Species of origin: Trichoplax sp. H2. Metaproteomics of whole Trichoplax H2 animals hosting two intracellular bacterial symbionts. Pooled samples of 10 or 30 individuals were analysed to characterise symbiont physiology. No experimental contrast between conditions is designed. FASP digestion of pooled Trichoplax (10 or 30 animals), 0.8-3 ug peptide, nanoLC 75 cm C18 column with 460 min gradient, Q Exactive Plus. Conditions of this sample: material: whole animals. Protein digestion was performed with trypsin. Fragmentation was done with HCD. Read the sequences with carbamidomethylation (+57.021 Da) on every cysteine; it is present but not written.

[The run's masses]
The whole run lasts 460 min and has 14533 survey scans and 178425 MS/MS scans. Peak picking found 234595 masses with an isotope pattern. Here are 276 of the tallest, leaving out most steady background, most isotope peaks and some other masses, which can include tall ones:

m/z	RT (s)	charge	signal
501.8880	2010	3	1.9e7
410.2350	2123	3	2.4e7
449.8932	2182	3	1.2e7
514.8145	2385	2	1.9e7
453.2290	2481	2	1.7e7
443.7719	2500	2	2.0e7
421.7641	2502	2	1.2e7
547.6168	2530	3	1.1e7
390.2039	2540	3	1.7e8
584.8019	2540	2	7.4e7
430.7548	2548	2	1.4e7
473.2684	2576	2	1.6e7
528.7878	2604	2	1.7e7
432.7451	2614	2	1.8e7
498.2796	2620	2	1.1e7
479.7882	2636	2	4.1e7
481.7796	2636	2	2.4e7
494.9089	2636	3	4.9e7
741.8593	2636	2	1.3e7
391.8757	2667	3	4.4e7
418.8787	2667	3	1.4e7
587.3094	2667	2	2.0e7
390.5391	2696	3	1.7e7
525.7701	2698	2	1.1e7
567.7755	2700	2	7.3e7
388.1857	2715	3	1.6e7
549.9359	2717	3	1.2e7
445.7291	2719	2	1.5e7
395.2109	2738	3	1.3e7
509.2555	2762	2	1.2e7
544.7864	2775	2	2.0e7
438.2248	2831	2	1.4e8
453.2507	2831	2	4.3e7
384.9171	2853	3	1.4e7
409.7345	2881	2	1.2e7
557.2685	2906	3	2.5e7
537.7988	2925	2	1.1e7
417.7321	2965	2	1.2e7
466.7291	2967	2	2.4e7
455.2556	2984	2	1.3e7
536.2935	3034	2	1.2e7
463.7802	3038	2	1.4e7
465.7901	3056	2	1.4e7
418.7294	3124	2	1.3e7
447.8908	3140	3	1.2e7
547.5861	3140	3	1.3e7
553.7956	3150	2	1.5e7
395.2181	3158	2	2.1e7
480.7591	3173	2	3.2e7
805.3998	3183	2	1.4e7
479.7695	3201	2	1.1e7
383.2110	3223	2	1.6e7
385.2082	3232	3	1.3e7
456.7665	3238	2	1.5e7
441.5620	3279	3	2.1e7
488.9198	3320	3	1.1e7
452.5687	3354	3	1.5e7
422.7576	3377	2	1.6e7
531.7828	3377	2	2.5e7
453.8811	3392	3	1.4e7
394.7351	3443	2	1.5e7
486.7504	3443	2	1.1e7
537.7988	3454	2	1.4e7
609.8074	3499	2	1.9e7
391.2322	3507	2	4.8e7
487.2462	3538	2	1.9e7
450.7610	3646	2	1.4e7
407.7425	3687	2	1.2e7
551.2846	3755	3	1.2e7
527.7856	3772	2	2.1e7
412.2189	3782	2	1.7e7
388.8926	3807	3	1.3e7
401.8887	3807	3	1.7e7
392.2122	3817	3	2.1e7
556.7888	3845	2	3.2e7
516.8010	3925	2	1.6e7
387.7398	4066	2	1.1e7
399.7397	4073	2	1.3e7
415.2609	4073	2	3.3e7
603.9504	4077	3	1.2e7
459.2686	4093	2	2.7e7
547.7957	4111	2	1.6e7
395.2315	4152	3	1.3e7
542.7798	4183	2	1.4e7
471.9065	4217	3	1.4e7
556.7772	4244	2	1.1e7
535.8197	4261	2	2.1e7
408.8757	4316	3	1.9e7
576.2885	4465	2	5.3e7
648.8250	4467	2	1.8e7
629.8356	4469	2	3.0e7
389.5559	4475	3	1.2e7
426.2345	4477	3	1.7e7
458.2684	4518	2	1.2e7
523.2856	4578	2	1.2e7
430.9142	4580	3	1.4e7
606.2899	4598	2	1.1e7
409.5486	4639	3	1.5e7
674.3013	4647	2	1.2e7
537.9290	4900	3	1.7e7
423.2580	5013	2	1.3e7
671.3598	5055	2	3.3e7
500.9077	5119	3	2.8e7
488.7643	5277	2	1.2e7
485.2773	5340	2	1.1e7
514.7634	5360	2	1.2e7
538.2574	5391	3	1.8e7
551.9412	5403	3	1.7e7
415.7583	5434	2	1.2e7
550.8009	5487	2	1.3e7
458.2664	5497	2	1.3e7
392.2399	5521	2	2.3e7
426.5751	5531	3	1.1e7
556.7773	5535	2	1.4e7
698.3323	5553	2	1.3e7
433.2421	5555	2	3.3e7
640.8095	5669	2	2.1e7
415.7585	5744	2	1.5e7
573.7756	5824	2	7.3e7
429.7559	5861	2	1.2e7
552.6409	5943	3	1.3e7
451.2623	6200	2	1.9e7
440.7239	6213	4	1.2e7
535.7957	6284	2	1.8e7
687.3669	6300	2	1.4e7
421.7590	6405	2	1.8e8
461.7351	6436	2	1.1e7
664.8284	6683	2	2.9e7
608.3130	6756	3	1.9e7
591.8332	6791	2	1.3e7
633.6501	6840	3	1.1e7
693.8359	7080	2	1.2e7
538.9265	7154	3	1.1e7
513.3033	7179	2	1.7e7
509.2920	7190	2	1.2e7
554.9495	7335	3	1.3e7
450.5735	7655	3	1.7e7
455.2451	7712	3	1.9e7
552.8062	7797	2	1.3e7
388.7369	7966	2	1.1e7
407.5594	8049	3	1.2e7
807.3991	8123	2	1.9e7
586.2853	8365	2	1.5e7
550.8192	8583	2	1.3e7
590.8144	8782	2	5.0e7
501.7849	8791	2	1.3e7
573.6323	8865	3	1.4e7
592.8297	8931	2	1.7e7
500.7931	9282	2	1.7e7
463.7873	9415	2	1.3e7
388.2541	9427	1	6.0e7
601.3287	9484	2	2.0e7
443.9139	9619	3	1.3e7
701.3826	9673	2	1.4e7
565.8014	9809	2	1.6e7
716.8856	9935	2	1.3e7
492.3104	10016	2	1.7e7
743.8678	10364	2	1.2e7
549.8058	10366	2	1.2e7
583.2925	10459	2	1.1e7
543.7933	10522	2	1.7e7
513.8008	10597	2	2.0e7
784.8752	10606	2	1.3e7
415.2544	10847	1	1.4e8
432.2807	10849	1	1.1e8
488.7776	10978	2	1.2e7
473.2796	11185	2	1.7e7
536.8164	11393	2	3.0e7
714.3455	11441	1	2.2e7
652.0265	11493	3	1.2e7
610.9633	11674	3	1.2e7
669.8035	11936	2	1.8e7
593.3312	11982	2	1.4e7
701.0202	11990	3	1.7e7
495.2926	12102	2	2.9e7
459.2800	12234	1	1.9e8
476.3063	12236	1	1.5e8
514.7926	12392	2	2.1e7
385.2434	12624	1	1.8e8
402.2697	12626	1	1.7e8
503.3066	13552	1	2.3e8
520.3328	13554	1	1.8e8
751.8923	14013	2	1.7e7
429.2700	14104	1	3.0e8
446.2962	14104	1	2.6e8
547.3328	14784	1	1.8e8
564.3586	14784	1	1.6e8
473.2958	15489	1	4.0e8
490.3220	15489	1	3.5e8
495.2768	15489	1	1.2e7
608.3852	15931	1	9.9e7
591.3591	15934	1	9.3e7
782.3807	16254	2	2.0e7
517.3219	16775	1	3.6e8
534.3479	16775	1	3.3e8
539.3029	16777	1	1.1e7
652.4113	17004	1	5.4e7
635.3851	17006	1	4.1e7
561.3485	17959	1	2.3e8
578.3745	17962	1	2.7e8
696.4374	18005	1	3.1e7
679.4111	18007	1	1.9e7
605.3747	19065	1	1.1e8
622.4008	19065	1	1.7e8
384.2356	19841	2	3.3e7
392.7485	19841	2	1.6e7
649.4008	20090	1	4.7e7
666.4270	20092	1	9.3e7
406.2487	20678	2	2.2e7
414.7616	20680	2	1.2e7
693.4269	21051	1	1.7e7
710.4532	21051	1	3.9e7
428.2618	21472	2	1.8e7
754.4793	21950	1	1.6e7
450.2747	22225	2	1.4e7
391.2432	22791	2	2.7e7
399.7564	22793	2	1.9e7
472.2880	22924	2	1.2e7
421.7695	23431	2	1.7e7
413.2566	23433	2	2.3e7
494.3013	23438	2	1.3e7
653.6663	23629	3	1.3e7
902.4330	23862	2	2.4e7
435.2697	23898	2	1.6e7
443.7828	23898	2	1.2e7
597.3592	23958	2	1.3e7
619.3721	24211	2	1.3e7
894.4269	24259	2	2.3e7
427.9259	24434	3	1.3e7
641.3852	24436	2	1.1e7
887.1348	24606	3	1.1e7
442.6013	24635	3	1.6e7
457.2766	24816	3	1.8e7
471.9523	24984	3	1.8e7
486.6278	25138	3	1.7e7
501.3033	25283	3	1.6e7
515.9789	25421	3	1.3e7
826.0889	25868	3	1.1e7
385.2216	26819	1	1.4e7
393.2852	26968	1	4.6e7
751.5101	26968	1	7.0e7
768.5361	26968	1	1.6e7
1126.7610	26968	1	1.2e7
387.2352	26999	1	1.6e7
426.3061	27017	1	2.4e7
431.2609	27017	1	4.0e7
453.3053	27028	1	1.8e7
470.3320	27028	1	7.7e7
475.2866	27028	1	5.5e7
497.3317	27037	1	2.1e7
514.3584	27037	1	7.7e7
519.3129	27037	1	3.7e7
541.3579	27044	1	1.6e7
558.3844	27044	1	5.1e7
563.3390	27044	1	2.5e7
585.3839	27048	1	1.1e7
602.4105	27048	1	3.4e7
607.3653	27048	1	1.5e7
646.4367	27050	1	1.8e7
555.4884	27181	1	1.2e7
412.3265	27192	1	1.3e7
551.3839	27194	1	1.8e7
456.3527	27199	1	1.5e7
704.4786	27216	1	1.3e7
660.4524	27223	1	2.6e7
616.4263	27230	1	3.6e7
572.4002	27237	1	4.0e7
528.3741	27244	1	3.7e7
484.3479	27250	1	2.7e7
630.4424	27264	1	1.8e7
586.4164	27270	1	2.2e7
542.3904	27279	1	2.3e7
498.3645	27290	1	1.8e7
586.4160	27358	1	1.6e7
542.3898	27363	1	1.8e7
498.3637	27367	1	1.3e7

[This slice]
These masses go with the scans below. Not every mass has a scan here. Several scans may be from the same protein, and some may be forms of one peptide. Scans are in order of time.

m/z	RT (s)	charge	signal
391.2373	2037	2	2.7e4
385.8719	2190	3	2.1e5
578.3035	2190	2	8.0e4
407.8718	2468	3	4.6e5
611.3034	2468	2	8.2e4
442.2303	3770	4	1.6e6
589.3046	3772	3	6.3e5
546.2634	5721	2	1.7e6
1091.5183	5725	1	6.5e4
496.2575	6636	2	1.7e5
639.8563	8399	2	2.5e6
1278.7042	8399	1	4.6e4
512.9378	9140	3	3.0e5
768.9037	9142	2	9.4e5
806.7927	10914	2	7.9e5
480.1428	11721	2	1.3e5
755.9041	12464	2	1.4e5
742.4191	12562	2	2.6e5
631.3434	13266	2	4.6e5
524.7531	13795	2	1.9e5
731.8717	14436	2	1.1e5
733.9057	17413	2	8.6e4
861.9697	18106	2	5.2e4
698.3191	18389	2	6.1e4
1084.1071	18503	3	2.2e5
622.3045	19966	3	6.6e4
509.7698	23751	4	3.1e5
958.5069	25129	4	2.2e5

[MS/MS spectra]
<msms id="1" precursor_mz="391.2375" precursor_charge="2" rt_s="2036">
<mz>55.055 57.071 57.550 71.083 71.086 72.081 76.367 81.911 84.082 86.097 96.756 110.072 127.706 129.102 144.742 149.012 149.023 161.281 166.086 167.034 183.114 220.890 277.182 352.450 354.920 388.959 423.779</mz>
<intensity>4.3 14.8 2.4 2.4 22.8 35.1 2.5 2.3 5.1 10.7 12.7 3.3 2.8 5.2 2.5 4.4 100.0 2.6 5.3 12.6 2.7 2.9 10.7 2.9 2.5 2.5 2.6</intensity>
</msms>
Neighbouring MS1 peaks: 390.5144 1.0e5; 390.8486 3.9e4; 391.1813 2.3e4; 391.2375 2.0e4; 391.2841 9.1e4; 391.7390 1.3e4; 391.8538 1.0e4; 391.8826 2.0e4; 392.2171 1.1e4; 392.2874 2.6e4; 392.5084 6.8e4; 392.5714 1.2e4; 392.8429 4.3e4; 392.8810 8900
Peptide: KHNAAIK
P(correct): 0.35
Ions assigned: y1-18 (129.102) | imm K-17 (84.082) | imm L/I (86.097) | imm H (110.072)

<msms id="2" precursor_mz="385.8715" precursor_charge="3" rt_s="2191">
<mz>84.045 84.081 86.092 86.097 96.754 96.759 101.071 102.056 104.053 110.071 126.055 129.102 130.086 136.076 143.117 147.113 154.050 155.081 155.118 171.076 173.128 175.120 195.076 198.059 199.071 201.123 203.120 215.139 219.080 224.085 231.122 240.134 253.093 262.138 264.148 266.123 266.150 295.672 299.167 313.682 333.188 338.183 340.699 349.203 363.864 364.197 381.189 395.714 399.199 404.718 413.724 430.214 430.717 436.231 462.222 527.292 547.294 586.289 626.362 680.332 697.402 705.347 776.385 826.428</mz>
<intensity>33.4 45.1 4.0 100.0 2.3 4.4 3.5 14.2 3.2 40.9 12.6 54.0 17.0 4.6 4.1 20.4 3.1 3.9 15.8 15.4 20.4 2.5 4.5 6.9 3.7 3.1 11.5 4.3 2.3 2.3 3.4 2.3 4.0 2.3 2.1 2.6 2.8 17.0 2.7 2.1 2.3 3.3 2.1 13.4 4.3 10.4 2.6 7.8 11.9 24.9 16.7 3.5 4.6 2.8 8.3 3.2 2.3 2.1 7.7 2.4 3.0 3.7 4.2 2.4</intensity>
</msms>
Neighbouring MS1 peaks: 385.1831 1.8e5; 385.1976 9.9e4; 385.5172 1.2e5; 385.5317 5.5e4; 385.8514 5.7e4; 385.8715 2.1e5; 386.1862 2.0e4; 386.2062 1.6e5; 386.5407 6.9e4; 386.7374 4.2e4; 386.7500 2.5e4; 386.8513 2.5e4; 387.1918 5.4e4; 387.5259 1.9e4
Peptide: ESIEAVKHDK
P(correct): 0.99
Ions assigned: y1 +K (147.113) | y2 +D (262.138) | y3 +H (399.199) | y4 +K (527.292) | y4(2+) (264.148) | y5 +V (626.362) | y5(2+) (313.682) | y6 +A (697.402) | y6(2+) (349.203) | y7(2+) +E (413.724) | y1-18 (129.102) | y1-17 (130.086) | y3-18 (381.189) | y7-18(2+) (404.718) | b2-18 (199.071) | a1 (102.056) | int SI-28 (173.128) | int SI (201.123) | int HD (253.093) | imm E-18 (84.045) | imm K-17 (84.081) | imm L/I (86.097) | imm H (110.071)

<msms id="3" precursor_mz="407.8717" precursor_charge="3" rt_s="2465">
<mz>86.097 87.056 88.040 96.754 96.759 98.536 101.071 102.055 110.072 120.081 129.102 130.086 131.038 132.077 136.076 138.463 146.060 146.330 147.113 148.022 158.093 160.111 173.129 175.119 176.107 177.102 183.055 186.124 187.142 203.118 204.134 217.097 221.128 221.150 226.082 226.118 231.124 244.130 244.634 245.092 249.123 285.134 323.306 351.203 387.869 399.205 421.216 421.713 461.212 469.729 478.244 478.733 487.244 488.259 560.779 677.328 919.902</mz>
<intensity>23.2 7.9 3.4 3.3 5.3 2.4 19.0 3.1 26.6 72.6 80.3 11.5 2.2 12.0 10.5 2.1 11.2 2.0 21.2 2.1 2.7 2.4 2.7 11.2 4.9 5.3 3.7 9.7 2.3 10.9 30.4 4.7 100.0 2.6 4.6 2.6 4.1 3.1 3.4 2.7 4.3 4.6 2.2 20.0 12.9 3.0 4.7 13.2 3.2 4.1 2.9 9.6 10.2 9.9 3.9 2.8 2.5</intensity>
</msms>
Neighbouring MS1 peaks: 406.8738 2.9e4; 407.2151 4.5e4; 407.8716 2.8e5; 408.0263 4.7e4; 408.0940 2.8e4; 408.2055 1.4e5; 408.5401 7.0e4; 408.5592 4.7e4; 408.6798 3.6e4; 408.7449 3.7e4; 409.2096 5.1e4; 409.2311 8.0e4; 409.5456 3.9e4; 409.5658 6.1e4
Peptide: TFNQDKHFGK
P(correct): 0.99
Ions assigned: y1 +K (147.113) | y2 +G (204.134) | y3 +F (351.203) | y3(2+) (176.107) | y4 +H (488.259) | y4(2+) (244.634) | y8(2+) (487.244) | y9(2+) +F (560.779) | b2 +TF (249.123) | y1-18 (129.102) | y1-17 (130.086) | y2-18 (186.124) | y7-18(2+) (421.216) | y7-17(2+) (421.713) | y8-18(2+) (478.244) | y8-17(2+) (478.733) | a2 (221.128) | int DK (244.130) | int HF (285.134) | imm N (87.056) | imm D (88.040) | imm Q (101.071) | imm H (110.072) | imm F (120.081)

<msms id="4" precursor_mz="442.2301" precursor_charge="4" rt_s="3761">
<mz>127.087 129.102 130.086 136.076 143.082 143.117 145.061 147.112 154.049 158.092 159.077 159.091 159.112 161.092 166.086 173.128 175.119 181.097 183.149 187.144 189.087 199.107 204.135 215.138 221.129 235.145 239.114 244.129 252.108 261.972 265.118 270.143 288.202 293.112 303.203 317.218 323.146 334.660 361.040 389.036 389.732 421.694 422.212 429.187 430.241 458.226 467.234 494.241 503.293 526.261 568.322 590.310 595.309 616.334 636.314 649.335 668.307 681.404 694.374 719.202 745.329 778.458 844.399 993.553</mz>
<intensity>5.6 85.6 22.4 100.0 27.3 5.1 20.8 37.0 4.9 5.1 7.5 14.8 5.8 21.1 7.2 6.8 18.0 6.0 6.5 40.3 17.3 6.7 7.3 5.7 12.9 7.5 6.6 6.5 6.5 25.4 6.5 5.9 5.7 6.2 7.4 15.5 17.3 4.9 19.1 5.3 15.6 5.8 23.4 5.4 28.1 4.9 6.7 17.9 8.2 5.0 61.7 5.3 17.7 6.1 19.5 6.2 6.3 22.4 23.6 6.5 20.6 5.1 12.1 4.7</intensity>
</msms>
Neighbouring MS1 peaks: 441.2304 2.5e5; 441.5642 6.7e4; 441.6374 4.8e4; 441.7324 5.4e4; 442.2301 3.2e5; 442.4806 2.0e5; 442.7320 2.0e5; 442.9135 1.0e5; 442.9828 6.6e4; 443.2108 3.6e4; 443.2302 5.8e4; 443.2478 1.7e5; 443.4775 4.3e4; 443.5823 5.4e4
Peptide: SGVYQHTTGGPLGGHAVK
P(correct): 0.99
Ions assigned: y1 +K (147.112) | y3 +AV (317.218) | y3(2+) (159.112) | y6 +GGH (568.322) | y7 +L (681.404) | y8 +P (778.458) | y8(2+) (389.732) | y11 +TGG (993.553) | y13(2+) +HT (616.334) | b2 +SG (145.061) | b3 +V (244.129) | y1-18 (129.102) | y1-17 (130.086) | int GGH (252.108) | int GGHA (323.146) | int YQH (429.187) | imm Y (136.076)

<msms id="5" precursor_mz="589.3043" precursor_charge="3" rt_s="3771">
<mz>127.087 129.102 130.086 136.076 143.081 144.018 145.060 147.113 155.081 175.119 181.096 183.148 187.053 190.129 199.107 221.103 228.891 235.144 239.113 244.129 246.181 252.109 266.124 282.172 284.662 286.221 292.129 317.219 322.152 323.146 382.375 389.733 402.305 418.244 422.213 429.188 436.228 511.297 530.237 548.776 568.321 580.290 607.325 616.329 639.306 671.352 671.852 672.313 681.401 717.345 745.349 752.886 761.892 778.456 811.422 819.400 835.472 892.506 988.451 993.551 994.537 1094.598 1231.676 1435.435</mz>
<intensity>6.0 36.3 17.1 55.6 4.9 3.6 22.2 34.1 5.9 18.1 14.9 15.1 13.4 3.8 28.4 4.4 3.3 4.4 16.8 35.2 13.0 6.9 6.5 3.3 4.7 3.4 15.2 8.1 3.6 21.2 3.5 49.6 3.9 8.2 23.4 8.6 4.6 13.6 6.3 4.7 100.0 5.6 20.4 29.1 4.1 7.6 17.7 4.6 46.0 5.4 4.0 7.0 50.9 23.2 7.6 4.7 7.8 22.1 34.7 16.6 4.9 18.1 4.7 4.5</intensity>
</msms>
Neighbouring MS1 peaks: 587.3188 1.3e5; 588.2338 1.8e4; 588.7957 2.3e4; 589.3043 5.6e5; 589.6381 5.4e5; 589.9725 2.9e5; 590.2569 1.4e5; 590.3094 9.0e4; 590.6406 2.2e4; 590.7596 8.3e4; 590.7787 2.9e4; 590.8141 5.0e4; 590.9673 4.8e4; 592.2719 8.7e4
The same neutral mass as scan 4, at another charge and at about the same time. Shared peaks include that scan's y1, y3, y6, y7, y8, y8(2+), y11 and y13(2+).
Peptide: SGVYQHTTGGPLGGHAVK
P(correct): 0.99
Ions assigned: y1 +K (147.113) | y2 +V (246.181) | y3 +A (317.219) | y5 +GH (511.297) | y6 +G (568.321) | y6(2+) (284.662) | y7 +L (681.401) | y8 +P (778.456) | y8(2+) (389.733) | y9 +G (835.472) | y9(2+) (418.244) | y10 +G (892.506) | y11 +T (993.551) | y12 +T (1094.598) | y13(2+) +H (616.329) | y15(2+) +YQ (761.892) | y16(2+) +V (811.422) | b2 +SG (145.060) | b3 +V (244.129) | b6 +YQH (672.313) | b10 (988.451) | y1-18 (129.102) | y1-17 (130.086) | y13-18(2+) (607.325) | y14-18(2+) (671.352) | y14-17(2+) (671.852) | y15-18(2+) (752.886) | b8-17(2+) (429.188) | int GP-28 (127.087) | int GP (155.081) | int HT-18 (221.103) | int HT (239.113) | int GGH (252.109) | int QH (266.124) | int YQ (292.129) | int GGHA (323.146) | int YQHT (530.237) | imm Y (136.076)

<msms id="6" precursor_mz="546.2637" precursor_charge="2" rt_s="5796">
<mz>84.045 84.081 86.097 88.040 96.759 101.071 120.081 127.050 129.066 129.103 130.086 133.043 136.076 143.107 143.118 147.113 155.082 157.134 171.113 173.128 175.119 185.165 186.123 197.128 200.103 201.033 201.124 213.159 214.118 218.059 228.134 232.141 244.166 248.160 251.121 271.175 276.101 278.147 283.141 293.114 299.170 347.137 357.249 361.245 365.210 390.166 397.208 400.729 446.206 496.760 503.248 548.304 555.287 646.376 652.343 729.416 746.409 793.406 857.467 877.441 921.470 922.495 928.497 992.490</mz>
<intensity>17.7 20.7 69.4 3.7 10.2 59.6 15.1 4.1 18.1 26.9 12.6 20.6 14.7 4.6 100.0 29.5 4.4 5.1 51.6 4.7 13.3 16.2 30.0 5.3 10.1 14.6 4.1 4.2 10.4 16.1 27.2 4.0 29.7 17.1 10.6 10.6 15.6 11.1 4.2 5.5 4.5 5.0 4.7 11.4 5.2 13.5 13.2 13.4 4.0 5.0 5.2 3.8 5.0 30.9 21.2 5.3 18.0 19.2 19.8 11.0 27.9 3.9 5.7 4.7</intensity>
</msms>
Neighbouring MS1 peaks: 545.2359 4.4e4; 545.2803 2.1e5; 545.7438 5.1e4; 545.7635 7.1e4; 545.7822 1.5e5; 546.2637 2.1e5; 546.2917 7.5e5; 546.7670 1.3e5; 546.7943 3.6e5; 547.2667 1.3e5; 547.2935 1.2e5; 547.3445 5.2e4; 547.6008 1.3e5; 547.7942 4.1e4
Peptide: GCQPYEIPK
P(correct): 0.98
Ions assigned: y1 +K (147.113) | y2 +P (244.166) | y3 +I (357.249) | y6 +PYE (746.409) | b2 +GC (218.059) | y1-18 (129.103) | y1-17 (130.086) | imm E-18 (84.045) | imm K-17 (84.081) | imm L/I (86.097) | imm Q (101.071) | imm C(cam) (133.043) | imm Y (136.076)
Likely also present: VAGAM[Oxidation]VGELTK/2 at m/z 546.29, with b2 (171.113) | b3 (228.134) | y2 (248.160) | b4 (299.170) | y3 (361.245) | b5 (446.206) | y6 (646.376) | y9 (921.470)

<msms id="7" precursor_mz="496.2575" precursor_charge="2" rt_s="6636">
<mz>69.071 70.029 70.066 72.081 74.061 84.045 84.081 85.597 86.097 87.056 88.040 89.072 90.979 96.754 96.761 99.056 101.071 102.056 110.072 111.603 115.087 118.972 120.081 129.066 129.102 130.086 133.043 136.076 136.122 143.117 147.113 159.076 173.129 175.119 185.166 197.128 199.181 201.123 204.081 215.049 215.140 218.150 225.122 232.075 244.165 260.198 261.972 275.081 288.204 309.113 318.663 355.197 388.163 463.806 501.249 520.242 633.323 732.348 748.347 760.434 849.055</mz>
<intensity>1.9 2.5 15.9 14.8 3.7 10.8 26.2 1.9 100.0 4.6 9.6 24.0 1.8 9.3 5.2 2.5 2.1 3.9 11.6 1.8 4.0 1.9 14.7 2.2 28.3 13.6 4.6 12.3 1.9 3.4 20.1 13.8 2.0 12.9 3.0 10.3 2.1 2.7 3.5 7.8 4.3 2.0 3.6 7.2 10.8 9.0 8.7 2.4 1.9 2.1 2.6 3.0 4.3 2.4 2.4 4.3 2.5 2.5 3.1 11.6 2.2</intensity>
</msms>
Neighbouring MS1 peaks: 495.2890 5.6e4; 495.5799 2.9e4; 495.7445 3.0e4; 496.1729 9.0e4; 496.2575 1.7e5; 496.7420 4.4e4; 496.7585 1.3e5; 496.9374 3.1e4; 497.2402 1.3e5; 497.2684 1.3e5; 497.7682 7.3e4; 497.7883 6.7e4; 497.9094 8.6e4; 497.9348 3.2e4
Peptide: unidentified

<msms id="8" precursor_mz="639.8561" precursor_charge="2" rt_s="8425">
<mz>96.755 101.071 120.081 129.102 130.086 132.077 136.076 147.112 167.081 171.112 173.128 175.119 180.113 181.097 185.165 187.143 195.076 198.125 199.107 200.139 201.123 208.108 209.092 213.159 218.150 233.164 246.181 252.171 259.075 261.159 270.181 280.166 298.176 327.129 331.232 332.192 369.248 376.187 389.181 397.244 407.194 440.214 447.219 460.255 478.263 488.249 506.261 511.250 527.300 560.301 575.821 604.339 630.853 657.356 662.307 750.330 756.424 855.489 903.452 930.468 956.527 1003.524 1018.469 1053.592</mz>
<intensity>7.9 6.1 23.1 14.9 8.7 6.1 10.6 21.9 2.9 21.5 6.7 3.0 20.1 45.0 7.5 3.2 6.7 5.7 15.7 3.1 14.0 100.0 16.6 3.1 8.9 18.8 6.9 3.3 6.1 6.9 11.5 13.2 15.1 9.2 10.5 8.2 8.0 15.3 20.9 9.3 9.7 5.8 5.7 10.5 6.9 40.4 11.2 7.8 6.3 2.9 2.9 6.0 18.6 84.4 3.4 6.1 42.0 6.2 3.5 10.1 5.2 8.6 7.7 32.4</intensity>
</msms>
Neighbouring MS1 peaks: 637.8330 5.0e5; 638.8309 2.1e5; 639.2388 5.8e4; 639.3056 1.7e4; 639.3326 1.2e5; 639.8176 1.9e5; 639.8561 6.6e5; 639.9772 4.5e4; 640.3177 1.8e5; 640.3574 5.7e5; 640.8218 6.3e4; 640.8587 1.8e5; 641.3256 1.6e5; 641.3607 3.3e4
Peptide: QPPTVVPGGDLAK
P(correct): 0.99
Ions assigned: y1 +K (147.112) | y2 +A (218.150) | y3 +L (331.232) | y6 +GGD (560.301) | y7 +P (657.356) | y8 +V (756.424) | y9 +V (855.489) | y11 +PT (1053.592) | y11(2+) (527.300) | y12(2+) +P (575.821) | y1-18 (129.102) | y1-17 (130.086) | y2-18 (200.139) | y2-17 (201.123) | b2-18 (208.108) | b2-17 (209.092) | b4-17 (407.194) | b5-17 (506.261) | b6-18 (604.339) | b10-18 (930.468) | a1 (101.071) | a2 (198.125) | parent-18(2+) (630.853) | int PT-28 (171.112) | int PT-18 (181.097) | int PT (199.107) | int PTV-18 (280.166) | int PTV (298.176) | int PGGD (327.129) | int PTVV (397.244) | int PGGDL (440.214) | int PGGDLA (511.250)

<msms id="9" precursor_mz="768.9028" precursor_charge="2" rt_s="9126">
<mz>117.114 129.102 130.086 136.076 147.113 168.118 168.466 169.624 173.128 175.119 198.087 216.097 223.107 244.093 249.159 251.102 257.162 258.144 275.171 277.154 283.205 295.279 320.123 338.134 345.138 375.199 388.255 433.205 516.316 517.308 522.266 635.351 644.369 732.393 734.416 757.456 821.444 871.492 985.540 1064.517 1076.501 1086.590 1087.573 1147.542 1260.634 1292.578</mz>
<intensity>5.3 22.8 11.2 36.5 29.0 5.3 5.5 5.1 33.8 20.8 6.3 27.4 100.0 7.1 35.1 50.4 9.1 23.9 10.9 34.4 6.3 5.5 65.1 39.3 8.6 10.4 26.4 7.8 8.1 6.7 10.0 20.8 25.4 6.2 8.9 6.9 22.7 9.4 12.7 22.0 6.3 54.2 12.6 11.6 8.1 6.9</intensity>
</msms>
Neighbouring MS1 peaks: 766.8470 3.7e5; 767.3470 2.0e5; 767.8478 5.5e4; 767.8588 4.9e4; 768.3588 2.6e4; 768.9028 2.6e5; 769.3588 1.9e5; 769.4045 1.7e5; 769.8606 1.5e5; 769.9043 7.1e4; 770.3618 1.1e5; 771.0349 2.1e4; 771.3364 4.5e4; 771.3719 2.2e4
Peptide: SYSITNNIQQIQK
P(correct): 0.99
Ions assigned: y1 +K (147.113) | y2 +Q (275.171) | y3 +I (388.255) | y4 +Q (516.316) | y5 +Q (644.369) | y6 +I (757.456) | y7 +N (871.492) | y8 +N (985.540) | y9 +T (1086.590) | b2 +SY (251.102) | b3 +S (338.134) | y1-18 (129.102) | y1-17 (130.086) | y2-18 (257.162) | y2-17 (258.144) | b3-18 (320.123) | b4-18 (433.205) | a2 (223.107) | imm Y (136.076)
Likely also present: TNEENESVLFAER/2 at m/z 769.36, with y1 (175.119) | b2 (216.097) | b3 (345.138) | y3 (375.199) | y4 (522.266) | y5 (635.351) | y6 (734.416)

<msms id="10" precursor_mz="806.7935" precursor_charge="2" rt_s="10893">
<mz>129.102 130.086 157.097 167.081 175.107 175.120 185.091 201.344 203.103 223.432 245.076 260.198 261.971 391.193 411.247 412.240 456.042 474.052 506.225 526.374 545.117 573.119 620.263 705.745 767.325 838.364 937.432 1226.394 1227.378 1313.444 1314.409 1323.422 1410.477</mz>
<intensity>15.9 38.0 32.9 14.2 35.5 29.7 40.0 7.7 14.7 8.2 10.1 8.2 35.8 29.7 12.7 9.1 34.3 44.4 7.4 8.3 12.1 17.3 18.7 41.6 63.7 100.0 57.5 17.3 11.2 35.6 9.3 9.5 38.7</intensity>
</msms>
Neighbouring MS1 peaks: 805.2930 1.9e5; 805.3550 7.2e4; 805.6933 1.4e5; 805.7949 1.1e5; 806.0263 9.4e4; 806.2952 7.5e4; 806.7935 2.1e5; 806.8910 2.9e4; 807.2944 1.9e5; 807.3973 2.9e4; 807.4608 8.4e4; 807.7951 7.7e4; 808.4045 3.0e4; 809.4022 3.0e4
Peptide: unknown

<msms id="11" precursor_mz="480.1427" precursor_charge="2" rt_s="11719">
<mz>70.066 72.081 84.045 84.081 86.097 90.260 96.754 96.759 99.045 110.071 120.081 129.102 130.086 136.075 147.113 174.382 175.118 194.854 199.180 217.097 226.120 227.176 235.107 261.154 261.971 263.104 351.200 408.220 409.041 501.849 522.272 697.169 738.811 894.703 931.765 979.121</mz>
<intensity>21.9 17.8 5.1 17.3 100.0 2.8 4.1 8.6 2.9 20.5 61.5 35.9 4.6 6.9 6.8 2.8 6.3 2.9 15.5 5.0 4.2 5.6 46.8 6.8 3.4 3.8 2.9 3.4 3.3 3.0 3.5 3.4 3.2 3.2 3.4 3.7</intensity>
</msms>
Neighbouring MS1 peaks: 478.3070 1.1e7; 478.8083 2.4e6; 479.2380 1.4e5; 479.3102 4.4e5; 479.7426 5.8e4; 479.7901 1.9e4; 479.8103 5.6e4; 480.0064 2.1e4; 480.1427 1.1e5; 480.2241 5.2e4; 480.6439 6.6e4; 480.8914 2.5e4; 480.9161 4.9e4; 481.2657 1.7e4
Peptide: unidentified

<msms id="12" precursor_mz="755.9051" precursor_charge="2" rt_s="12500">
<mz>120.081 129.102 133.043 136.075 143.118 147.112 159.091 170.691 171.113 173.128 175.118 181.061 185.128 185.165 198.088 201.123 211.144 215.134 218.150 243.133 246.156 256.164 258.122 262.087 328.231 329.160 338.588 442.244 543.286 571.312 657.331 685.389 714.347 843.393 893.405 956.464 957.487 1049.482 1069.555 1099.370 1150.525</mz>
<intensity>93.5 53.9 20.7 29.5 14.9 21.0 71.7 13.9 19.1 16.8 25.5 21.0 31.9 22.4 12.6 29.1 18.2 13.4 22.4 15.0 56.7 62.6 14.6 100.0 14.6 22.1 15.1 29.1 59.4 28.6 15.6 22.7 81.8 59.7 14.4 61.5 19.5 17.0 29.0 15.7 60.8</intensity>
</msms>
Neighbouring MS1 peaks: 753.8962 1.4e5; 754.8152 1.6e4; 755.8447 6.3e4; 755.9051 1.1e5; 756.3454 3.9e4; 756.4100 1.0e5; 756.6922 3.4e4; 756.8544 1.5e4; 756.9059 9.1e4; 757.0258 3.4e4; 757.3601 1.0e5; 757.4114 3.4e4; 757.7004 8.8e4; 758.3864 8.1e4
Peptide: IAAWLLEGNPNNAK
P(correct): 0.99
Ions assigned: y1 +K (147.112) | y2 +A (218.150) | y5 +PNN (543.286) | y6 +N (657.331) | y7 +G (714.347) | y8 +E (843.393) | y9 +L (956.464) | y10 +L (1069.555) | b2 +IA (185.128) | b3 +A (256.164) | b4 +W (442.244) | y1-18 (129.102) | y2-17 (201.123) | int LE (243.133) | int AW (258.122) | int AAW (329.160) | imm W (159.091)

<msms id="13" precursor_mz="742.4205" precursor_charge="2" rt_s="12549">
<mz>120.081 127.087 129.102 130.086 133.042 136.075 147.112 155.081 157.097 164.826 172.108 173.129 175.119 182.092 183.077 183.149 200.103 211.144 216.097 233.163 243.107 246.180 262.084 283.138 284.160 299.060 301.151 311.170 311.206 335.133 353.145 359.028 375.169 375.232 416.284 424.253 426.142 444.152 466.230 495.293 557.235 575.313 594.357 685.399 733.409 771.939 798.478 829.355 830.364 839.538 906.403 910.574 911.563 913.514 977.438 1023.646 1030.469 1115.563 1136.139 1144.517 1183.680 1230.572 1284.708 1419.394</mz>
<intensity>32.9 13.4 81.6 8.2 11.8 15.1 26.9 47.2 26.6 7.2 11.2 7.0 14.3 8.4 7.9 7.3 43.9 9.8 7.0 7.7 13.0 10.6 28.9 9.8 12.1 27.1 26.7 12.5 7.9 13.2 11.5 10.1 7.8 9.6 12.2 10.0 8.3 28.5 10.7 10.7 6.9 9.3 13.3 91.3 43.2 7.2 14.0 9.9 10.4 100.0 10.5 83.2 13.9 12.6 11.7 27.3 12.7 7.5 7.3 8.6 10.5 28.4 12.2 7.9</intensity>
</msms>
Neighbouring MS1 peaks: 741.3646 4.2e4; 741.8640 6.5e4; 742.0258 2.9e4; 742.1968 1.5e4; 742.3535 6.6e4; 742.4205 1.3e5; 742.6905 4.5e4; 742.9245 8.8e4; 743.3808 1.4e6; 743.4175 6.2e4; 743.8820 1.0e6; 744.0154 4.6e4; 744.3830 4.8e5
Peptide: QATCIAPVNIAVVK
P(correct): 0.99
Ions assigned: y1 +K (147.112) | y2 +V (246.180) | y4 +AV (416.284) | y8 (839.538) | y9 +A (910.574) | y10 +I (1023.646) | y11 +C (1183.680) | y12 +T (1284.708) | b2 +QA (200.103) | b3 +T (301.151) | y1-18 (129.102) | y1-17 (130.086) | b2-18 (182.092) | b2-17 (183.077) | b3-18 (283.138) | b4-17 (444.152) | b5-17 (557.235) | a2 (172.108) | parent-18(2+) (733.409) | int PVN (311.170) | int TCI (375.169) | int PVNI (424.253) | int PVNIA (495.293) | int PVNIAV (594.357) | imm C(cam) (133.042)

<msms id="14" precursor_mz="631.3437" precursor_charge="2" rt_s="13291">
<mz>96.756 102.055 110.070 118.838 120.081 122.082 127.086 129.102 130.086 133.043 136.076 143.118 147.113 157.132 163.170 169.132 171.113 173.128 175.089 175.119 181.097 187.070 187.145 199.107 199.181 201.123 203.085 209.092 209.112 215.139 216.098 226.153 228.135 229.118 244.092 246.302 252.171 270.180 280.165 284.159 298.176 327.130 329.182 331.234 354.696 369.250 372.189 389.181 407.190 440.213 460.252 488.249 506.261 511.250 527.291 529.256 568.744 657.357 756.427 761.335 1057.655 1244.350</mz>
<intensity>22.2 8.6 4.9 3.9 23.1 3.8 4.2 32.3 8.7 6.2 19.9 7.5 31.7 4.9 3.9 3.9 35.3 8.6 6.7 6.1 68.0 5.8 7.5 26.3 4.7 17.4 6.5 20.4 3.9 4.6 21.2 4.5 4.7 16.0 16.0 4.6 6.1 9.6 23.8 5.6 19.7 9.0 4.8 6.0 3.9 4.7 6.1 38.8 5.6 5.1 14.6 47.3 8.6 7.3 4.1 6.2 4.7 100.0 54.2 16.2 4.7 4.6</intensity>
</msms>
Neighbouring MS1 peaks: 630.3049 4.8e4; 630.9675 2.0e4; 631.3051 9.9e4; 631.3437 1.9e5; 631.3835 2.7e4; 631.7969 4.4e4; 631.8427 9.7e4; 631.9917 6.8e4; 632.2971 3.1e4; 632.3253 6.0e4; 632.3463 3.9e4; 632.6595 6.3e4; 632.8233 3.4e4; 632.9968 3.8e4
Compared with scan 8, the neutral mass is about 17.02 Da lighter. Recurring here: scan 8's y1, y3, y7 and y8.
Peptide: [Gln->pyro-Glu]-QPPTVVPGGDLAK
P(correct): 0.99
Ions assigned: y1 +K (147.113) | y3 +LA (331.234) | y7 (657.357) | y7(2+) (329.182) | y8 +V (756.427) | b2 +[Gln->pyro-Glu]-QP (209.092) | b4 +PT (407.190) | b5 +V (506.261) | y1-18 (129.102) | y1-17 (130.086) | y2-17 (201.123) | b4-18 (389.181) | b5-18 (488.249) | a2 (181.097) | int PT-28 (171.113) | int PT (199.107) | int DL (229.118) | int PTV-18 (280.165) | int PTV (298.176) | int PGGD (327.130) | int PGGDL (440.213) | int PGGDLA (511.250)

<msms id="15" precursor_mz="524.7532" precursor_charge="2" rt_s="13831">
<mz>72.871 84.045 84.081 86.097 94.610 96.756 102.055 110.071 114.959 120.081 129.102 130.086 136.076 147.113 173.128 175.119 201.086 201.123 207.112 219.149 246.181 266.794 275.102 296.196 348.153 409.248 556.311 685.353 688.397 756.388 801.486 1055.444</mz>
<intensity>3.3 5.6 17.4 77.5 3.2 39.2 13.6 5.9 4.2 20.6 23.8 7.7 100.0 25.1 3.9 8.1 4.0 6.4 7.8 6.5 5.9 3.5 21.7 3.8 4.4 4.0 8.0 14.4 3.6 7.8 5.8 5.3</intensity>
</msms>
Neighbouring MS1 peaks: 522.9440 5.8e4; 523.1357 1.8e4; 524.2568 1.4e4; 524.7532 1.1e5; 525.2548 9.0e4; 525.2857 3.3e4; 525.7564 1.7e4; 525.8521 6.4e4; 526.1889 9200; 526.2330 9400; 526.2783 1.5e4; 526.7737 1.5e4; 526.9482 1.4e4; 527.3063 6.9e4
Peptide: [Acetyl]-SYAEFYVK
P(correct): 0.99
Ions assigned: y1 +K (147.113) | y2 +V (246.181) | y3 +Y (409.248) | y4 +F (556.311) | y5 +E (685.353) | y6 +A (756.388) | y1-18 (129.102) | y1-17 (130.086) | b2-18 (275.102) | a1 (102.055) | int AE (201.086) | int AEF (348.153) | imm E-18 (84.045) | imm K-17 (84.081) | imm F (120.081) | imm Y (136.076)

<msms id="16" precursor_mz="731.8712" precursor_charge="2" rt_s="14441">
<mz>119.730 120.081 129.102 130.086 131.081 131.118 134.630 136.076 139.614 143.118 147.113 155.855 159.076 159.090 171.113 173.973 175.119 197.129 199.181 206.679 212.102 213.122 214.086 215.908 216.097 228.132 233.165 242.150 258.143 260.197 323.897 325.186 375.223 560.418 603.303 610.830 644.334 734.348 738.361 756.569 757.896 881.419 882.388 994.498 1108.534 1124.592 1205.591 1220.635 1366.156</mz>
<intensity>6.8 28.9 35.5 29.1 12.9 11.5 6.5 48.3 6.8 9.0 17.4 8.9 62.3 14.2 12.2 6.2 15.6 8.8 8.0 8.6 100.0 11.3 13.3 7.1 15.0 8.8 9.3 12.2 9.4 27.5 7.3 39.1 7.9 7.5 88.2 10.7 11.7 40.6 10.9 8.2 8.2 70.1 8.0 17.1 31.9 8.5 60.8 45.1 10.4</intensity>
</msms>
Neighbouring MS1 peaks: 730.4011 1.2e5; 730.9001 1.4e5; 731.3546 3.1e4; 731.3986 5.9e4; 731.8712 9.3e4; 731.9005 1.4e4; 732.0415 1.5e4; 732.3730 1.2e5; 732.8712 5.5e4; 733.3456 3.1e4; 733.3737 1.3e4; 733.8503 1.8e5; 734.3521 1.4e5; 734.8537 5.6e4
Peptide: SAVPNIFCAGADLK
P(correct): 0.99
Ions assigned: y1 +K (147.113) | y2 +L (260.197) | y3 +D (375.223) | y7 (734.348) | y8 +F (881.419) | y9 +I (994.498) | y10 +N (1108.534) | y11 +P (1205.591) | y11(2+) (603.303) | b2 +SA (159.076) | b3 +V (258.143) | y1-18 (129.102) | y1-17 (130.086) | a2 (131.081) | int AV-28 (143.118) | int AV (171.113) | int VP (197.129) | int PN (212.102) | int NI (228.132) | int PNI (325.186) | imm F (120.081)

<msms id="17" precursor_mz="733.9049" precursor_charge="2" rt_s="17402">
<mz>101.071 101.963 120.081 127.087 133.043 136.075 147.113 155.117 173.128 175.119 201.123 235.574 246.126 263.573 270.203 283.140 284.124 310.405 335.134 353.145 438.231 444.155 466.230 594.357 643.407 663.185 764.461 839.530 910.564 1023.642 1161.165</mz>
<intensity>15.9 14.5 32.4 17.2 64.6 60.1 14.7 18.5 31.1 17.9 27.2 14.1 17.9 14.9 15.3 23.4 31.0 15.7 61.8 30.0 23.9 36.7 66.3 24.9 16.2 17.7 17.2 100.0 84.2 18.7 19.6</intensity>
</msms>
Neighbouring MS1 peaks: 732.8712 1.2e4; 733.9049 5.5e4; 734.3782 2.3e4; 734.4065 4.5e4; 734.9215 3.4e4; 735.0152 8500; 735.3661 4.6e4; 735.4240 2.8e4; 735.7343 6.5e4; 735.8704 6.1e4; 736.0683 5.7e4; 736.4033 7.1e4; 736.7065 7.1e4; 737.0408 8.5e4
Compared with scan 13, this peptide measures about 17.03 Da lighter. Recurring here: that scan's y1, y8, y9 and y10. Shifted by that mass: scan 13's b3 to 284.124.
Peptide: [Gln->pyro-Glu]-QATCIAPVNIAVVK
P(correct): 0.90
Ions assigned: y1 +K (147.113) | y6 (643.407) | y8 +PV (839.530) | y9 +A (910.564) | y10 +I (1023.642) | b3 +[Gln->pyro-Glu]-QAT (284.124) | b4 +C (444.155) | int PVNIAV (594.357) | imm Q (101.071) | imm C(cam) (133.043)

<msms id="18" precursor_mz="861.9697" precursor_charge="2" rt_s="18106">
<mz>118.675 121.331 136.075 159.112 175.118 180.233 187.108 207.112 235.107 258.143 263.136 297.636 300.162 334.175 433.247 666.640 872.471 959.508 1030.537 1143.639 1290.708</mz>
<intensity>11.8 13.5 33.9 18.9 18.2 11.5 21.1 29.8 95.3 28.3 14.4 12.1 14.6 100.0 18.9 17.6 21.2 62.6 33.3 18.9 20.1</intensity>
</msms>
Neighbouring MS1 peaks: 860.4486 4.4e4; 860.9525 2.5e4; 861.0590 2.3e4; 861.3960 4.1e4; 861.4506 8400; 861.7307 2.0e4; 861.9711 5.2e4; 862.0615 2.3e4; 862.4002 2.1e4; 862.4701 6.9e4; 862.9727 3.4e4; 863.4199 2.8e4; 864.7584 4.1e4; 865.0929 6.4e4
Peptide: no reliable match

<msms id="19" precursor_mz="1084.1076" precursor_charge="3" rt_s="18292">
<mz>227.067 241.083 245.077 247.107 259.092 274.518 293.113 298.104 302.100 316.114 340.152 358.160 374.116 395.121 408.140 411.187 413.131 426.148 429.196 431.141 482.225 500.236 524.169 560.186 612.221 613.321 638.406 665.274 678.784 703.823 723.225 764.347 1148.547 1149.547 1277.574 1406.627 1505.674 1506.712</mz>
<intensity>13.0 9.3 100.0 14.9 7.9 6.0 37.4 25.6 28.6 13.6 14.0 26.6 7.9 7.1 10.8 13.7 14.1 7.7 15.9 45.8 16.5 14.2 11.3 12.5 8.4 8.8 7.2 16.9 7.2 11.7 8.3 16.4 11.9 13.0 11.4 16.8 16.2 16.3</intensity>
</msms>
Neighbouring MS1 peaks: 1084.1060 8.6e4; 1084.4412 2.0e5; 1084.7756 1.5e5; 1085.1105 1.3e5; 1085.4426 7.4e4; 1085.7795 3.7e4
Peptide: EDLAALEKDYEEVGTDSVDDEGEEGEDEY
P(correct): 0.90
Ions assigned: y3 +DEY (426.148) | y5 +GE (612.221) | b2 +ED (245.077) | b3 +L (358.160) | b4 +A (429.196) | b5 +A (500.236) | b6 +L (613.321) | b10 (1148.547) | b11 +E (1277.574) | b12 +E (1406.627) | b12(2+) (703.823) | b13 +V (1505.674) | y2-18 (293.113) | y3-18 (408.140) | b2-18 (227.067) | b3-18 (340.152) | b4-18 (411.187) | b5-18 (482.225) | int EE-18 (241.083) | int EE (259.092) | int EGE-18 (298.104) | int DEG (302.100) | int EGE (316.114) | int EDE (374.116) | int DEGE (431.141) | b10+i (1149.547)

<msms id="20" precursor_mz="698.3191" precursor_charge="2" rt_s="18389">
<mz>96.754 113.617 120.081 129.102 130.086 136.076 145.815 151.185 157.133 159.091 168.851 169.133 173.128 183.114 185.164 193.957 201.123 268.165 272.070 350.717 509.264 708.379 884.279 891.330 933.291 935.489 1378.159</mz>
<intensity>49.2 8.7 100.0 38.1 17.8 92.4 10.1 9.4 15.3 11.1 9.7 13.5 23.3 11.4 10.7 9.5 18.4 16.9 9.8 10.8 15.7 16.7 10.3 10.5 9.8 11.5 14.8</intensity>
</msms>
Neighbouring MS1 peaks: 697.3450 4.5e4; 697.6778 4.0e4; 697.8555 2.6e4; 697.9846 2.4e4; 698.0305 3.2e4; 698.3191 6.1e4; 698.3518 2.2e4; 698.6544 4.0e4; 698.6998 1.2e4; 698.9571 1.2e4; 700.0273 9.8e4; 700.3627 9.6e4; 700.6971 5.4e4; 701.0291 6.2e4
Peptide: ECGNSSTSERLR
P(correct): 0.60
Ions assigned: y8 (935.489) | b2-18 (272.070)

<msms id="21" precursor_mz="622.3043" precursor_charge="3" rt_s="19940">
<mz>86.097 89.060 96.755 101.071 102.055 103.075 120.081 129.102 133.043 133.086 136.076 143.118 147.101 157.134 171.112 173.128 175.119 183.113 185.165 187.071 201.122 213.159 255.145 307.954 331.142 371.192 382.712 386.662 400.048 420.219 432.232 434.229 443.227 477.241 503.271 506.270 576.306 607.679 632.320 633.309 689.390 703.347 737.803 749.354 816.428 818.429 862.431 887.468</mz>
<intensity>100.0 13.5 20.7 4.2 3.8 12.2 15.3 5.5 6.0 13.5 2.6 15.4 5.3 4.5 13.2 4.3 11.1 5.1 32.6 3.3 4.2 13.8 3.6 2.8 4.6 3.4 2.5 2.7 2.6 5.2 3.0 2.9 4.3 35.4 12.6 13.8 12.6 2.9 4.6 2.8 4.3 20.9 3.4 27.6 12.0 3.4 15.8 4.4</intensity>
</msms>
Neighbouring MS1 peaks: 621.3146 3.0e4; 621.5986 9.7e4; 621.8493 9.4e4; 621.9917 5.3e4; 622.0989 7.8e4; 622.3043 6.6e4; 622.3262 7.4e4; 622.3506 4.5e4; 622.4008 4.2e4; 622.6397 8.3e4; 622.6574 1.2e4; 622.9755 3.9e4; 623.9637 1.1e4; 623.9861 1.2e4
Peptide: AVCMLSNTTAIAEAWAR
P(correct): 0.99
Ions assigned: y1 +R (175.119) | y3 +WA (432.232) | y4 +A (503.271) | y5 +E (632.320) | y6 +A (703.347) | y7 +I (816.428) | y8 +A (887.468) | b2 +AV (171.112) | b3 +C (331.142) | a2 (143.118) | imm L/I (86.097) | imm E (102.055) | imm C(cam) (133.043)

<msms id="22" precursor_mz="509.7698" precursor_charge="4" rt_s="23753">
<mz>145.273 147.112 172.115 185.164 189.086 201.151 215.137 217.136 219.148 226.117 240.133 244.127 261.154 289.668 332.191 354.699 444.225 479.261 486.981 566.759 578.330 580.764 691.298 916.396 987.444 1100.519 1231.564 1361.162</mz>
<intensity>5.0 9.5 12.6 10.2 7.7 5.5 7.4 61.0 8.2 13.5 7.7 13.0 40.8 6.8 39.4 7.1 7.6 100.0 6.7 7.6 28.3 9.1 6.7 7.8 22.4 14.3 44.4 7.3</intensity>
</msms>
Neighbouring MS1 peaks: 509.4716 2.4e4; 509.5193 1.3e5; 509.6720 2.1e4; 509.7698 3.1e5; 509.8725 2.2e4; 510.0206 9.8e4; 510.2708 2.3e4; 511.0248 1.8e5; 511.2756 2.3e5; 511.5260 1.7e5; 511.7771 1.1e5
Peptide: MLSEDELRDAALLVFANK at M+1
P(correct): 0.90
Ions assigned: y1 +K (147.112) | y2 +N (261.154) | y3 +A (332.191) | y4 +F (479.261) | y4(2+) (240.133) | y5 +V (578.330) | y5(2+) (289.668) | b10(2+) (580.764) | b11 +A (1231.564) | y2-17 (244.127) | a2 (217.136)

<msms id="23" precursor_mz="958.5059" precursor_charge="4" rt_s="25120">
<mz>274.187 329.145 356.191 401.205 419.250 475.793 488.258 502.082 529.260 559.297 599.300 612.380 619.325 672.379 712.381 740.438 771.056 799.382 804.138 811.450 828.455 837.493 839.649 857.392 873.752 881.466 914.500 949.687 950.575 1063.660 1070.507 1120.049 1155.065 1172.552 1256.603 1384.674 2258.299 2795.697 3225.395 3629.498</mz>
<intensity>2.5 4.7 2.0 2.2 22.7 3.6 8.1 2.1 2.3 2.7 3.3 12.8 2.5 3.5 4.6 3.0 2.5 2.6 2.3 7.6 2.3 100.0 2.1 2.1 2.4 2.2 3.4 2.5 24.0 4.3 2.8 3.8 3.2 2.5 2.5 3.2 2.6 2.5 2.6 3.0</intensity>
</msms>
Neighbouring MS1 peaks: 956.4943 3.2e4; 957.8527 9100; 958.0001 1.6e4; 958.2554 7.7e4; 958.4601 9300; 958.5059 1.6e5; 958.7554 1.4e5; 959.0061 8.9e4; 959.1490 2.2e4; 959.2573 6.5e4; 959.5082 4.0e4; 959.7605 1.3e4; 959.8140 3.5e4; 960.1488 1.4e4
Peptide: IGLVEEAVEQSVEGDAAYHAAVSLAEQILPQGPLAVR at M+1
P(correct): 0.90
Ions assigned: y2 +VR (274.187) | y6 (612.380) | y7 +Q (740.438) | y8 +P (837.493) | y8(2+) (419.250) | y9 +L (950.575) | y9(2+) (475.793) | y10 +I (1063.660) | b7 (712.381) | b8 +V (811.450) | b21(2+) (1070.507) | b22(2+) +V (1120.049) | int AEQ (329.145) | int SLAE (401.205)

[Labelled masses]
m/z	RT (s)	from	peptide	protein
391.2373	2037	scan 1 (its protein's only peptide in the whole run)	KHNAAIK (only a guess)	Calponin-homology (CH) domain-containing protein (B3RP79), if the peptide is right (rests on one peptide)
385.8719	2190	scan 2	ESIEAVKHDK	Uncharacterized protein (B3RUY3)
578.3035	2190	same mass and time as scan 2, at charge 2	ESIEAVKHDK	Uncharacterized protein (B3RUY3)
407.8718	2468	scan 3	TFNQDKHFGK	Peptidase C1A papain C-terminal domain-containing protein (B3S1Y3)
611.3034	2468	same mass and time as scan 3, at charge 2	TFNQDKHFGK	Peptidase C1A papain C-terminal domain-containing protein (B3S1Y3)
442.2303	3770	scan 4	SGVYQHTTGGPLGGHAVK	Peptidase C1A papain C-terminal domain-containing protein (B3S1Y3)
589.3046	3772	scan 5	SGVYQHTTGGPLGGHAVK	Peptidase C1A papain C-terminal domain-containing protein (B3S1Y3)
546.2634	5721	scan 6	GCQPYEIPK	Peptidase C1A papain C-terminal domain-containing protein (B3S1Y3)
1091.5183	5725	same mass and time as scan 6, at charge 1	GCQPYEIPK	Peptidase C1A papain C-terminal domain-containing protein (B3S1Y3)
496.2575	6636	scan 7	unlabelled	-
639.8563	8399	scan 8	QPPTVVPGGDLAK	Tubulin alpha chain (B3RTC1)
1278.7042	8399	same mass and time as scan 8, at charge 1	QPPTVVPGGDLAK	Tubulin alpha chain (B3RTC1)
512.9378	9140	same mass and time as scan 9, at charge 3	SYSITNNIQQIQK	Peptidase C1A papain C-terminal domain-containing protein (B3S1Y3)
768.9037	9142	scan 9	SYSITNNIQQIQK	Peptidase C1A papain C-terminal domain-containing protein (B3S1Y3)
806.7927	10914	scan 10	unlabelled	-
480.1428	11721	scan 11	unlabelled	-
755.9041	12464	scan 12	IAAWLLEGNPNNAK	Peroxisomal membrane protein 11B (B3RS09)
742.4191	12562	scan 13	QATCIAPVNIAVVK	Diphosphomevalonate decarboxylase (B3RV83)
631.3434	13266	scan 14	[Gln->pyro-Glu]-QPPTVVPGGDLAK	Tubulin alpha chain (B3RTC1)
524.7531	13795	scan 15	[Acetyl]-SYAEFYVK	Peroxisomal membrane protein 11B (B3RS09)
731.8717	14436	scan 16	SAVPNIFCAGADLK	Uncharacterized protein (B3RUY3)
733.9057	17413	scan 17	[Gln->pyro-Glu]-QATCIAPVNIAVVK	Diphosphomevalonate decarboxylase (B3RV83)
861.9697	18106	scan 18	unlabelled	-
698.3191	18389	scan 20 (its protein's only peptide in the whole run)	ECGNSSTSERLR (uncertain)	Glycosyl transferase family 1 domain-containing protein (B3S4C7), if the peptide is right (rests on one peptide)
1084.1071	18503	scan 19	EDLAALEKDYEEVGTDSVDDEGEEGEDEY	Tubulin alpha chain (B3RTC1)
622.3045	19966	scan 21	AVCMLSNTTAIAEAWAR	Tubulin alpha chain (B3RTC1)
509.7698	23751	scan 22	MLSEDELRDAALLVFANK at M+1	ADP-ribosylation factor (B3RQZ1)
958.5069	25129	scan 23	IGLVEEAVEQSVEGDAAYHAAVSLAEQILPQGPLAVR at M+1	Uncharacterized protein (B3RUY3)

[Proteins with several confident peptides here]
- Scans 2, 16 and 23: 3 peptides of Uncharacterized protein (TRIADDRAFT_63838, B3RUY3, Trichoplax adhaerens). These scans cover residues 90-99, 108-121 and 228-264 of its 316 residues.
- Scans 3, 4, 5, 6 and 9: 4 peptides of Peptidase C1A papain C-terminal domain-containing protein (TRIADDRAFT_63119, B3S1Y3, Trichoplax adhaerens). These scans cover residues 179-187, 219-228, 230-242 and 265-282 of its 333 residues.
- Scans 8, 14, 19 and 21: 3 peptides of Tubulin alpha chain (TRIADDRAFT_54910, B3RTC1, Trichoplax adhaerens). These scans cover residues 358-370, 374-390 and 423-451 of its 451 residues.
- Scans 12 and 15: 2 peptides of Peroxisomal membrane protein 11B (TRIADDRAFT_63752, B3RS09, Trichoplax adhaerens). These scans cover residues 2-9 and 30-43 of its 231 residues.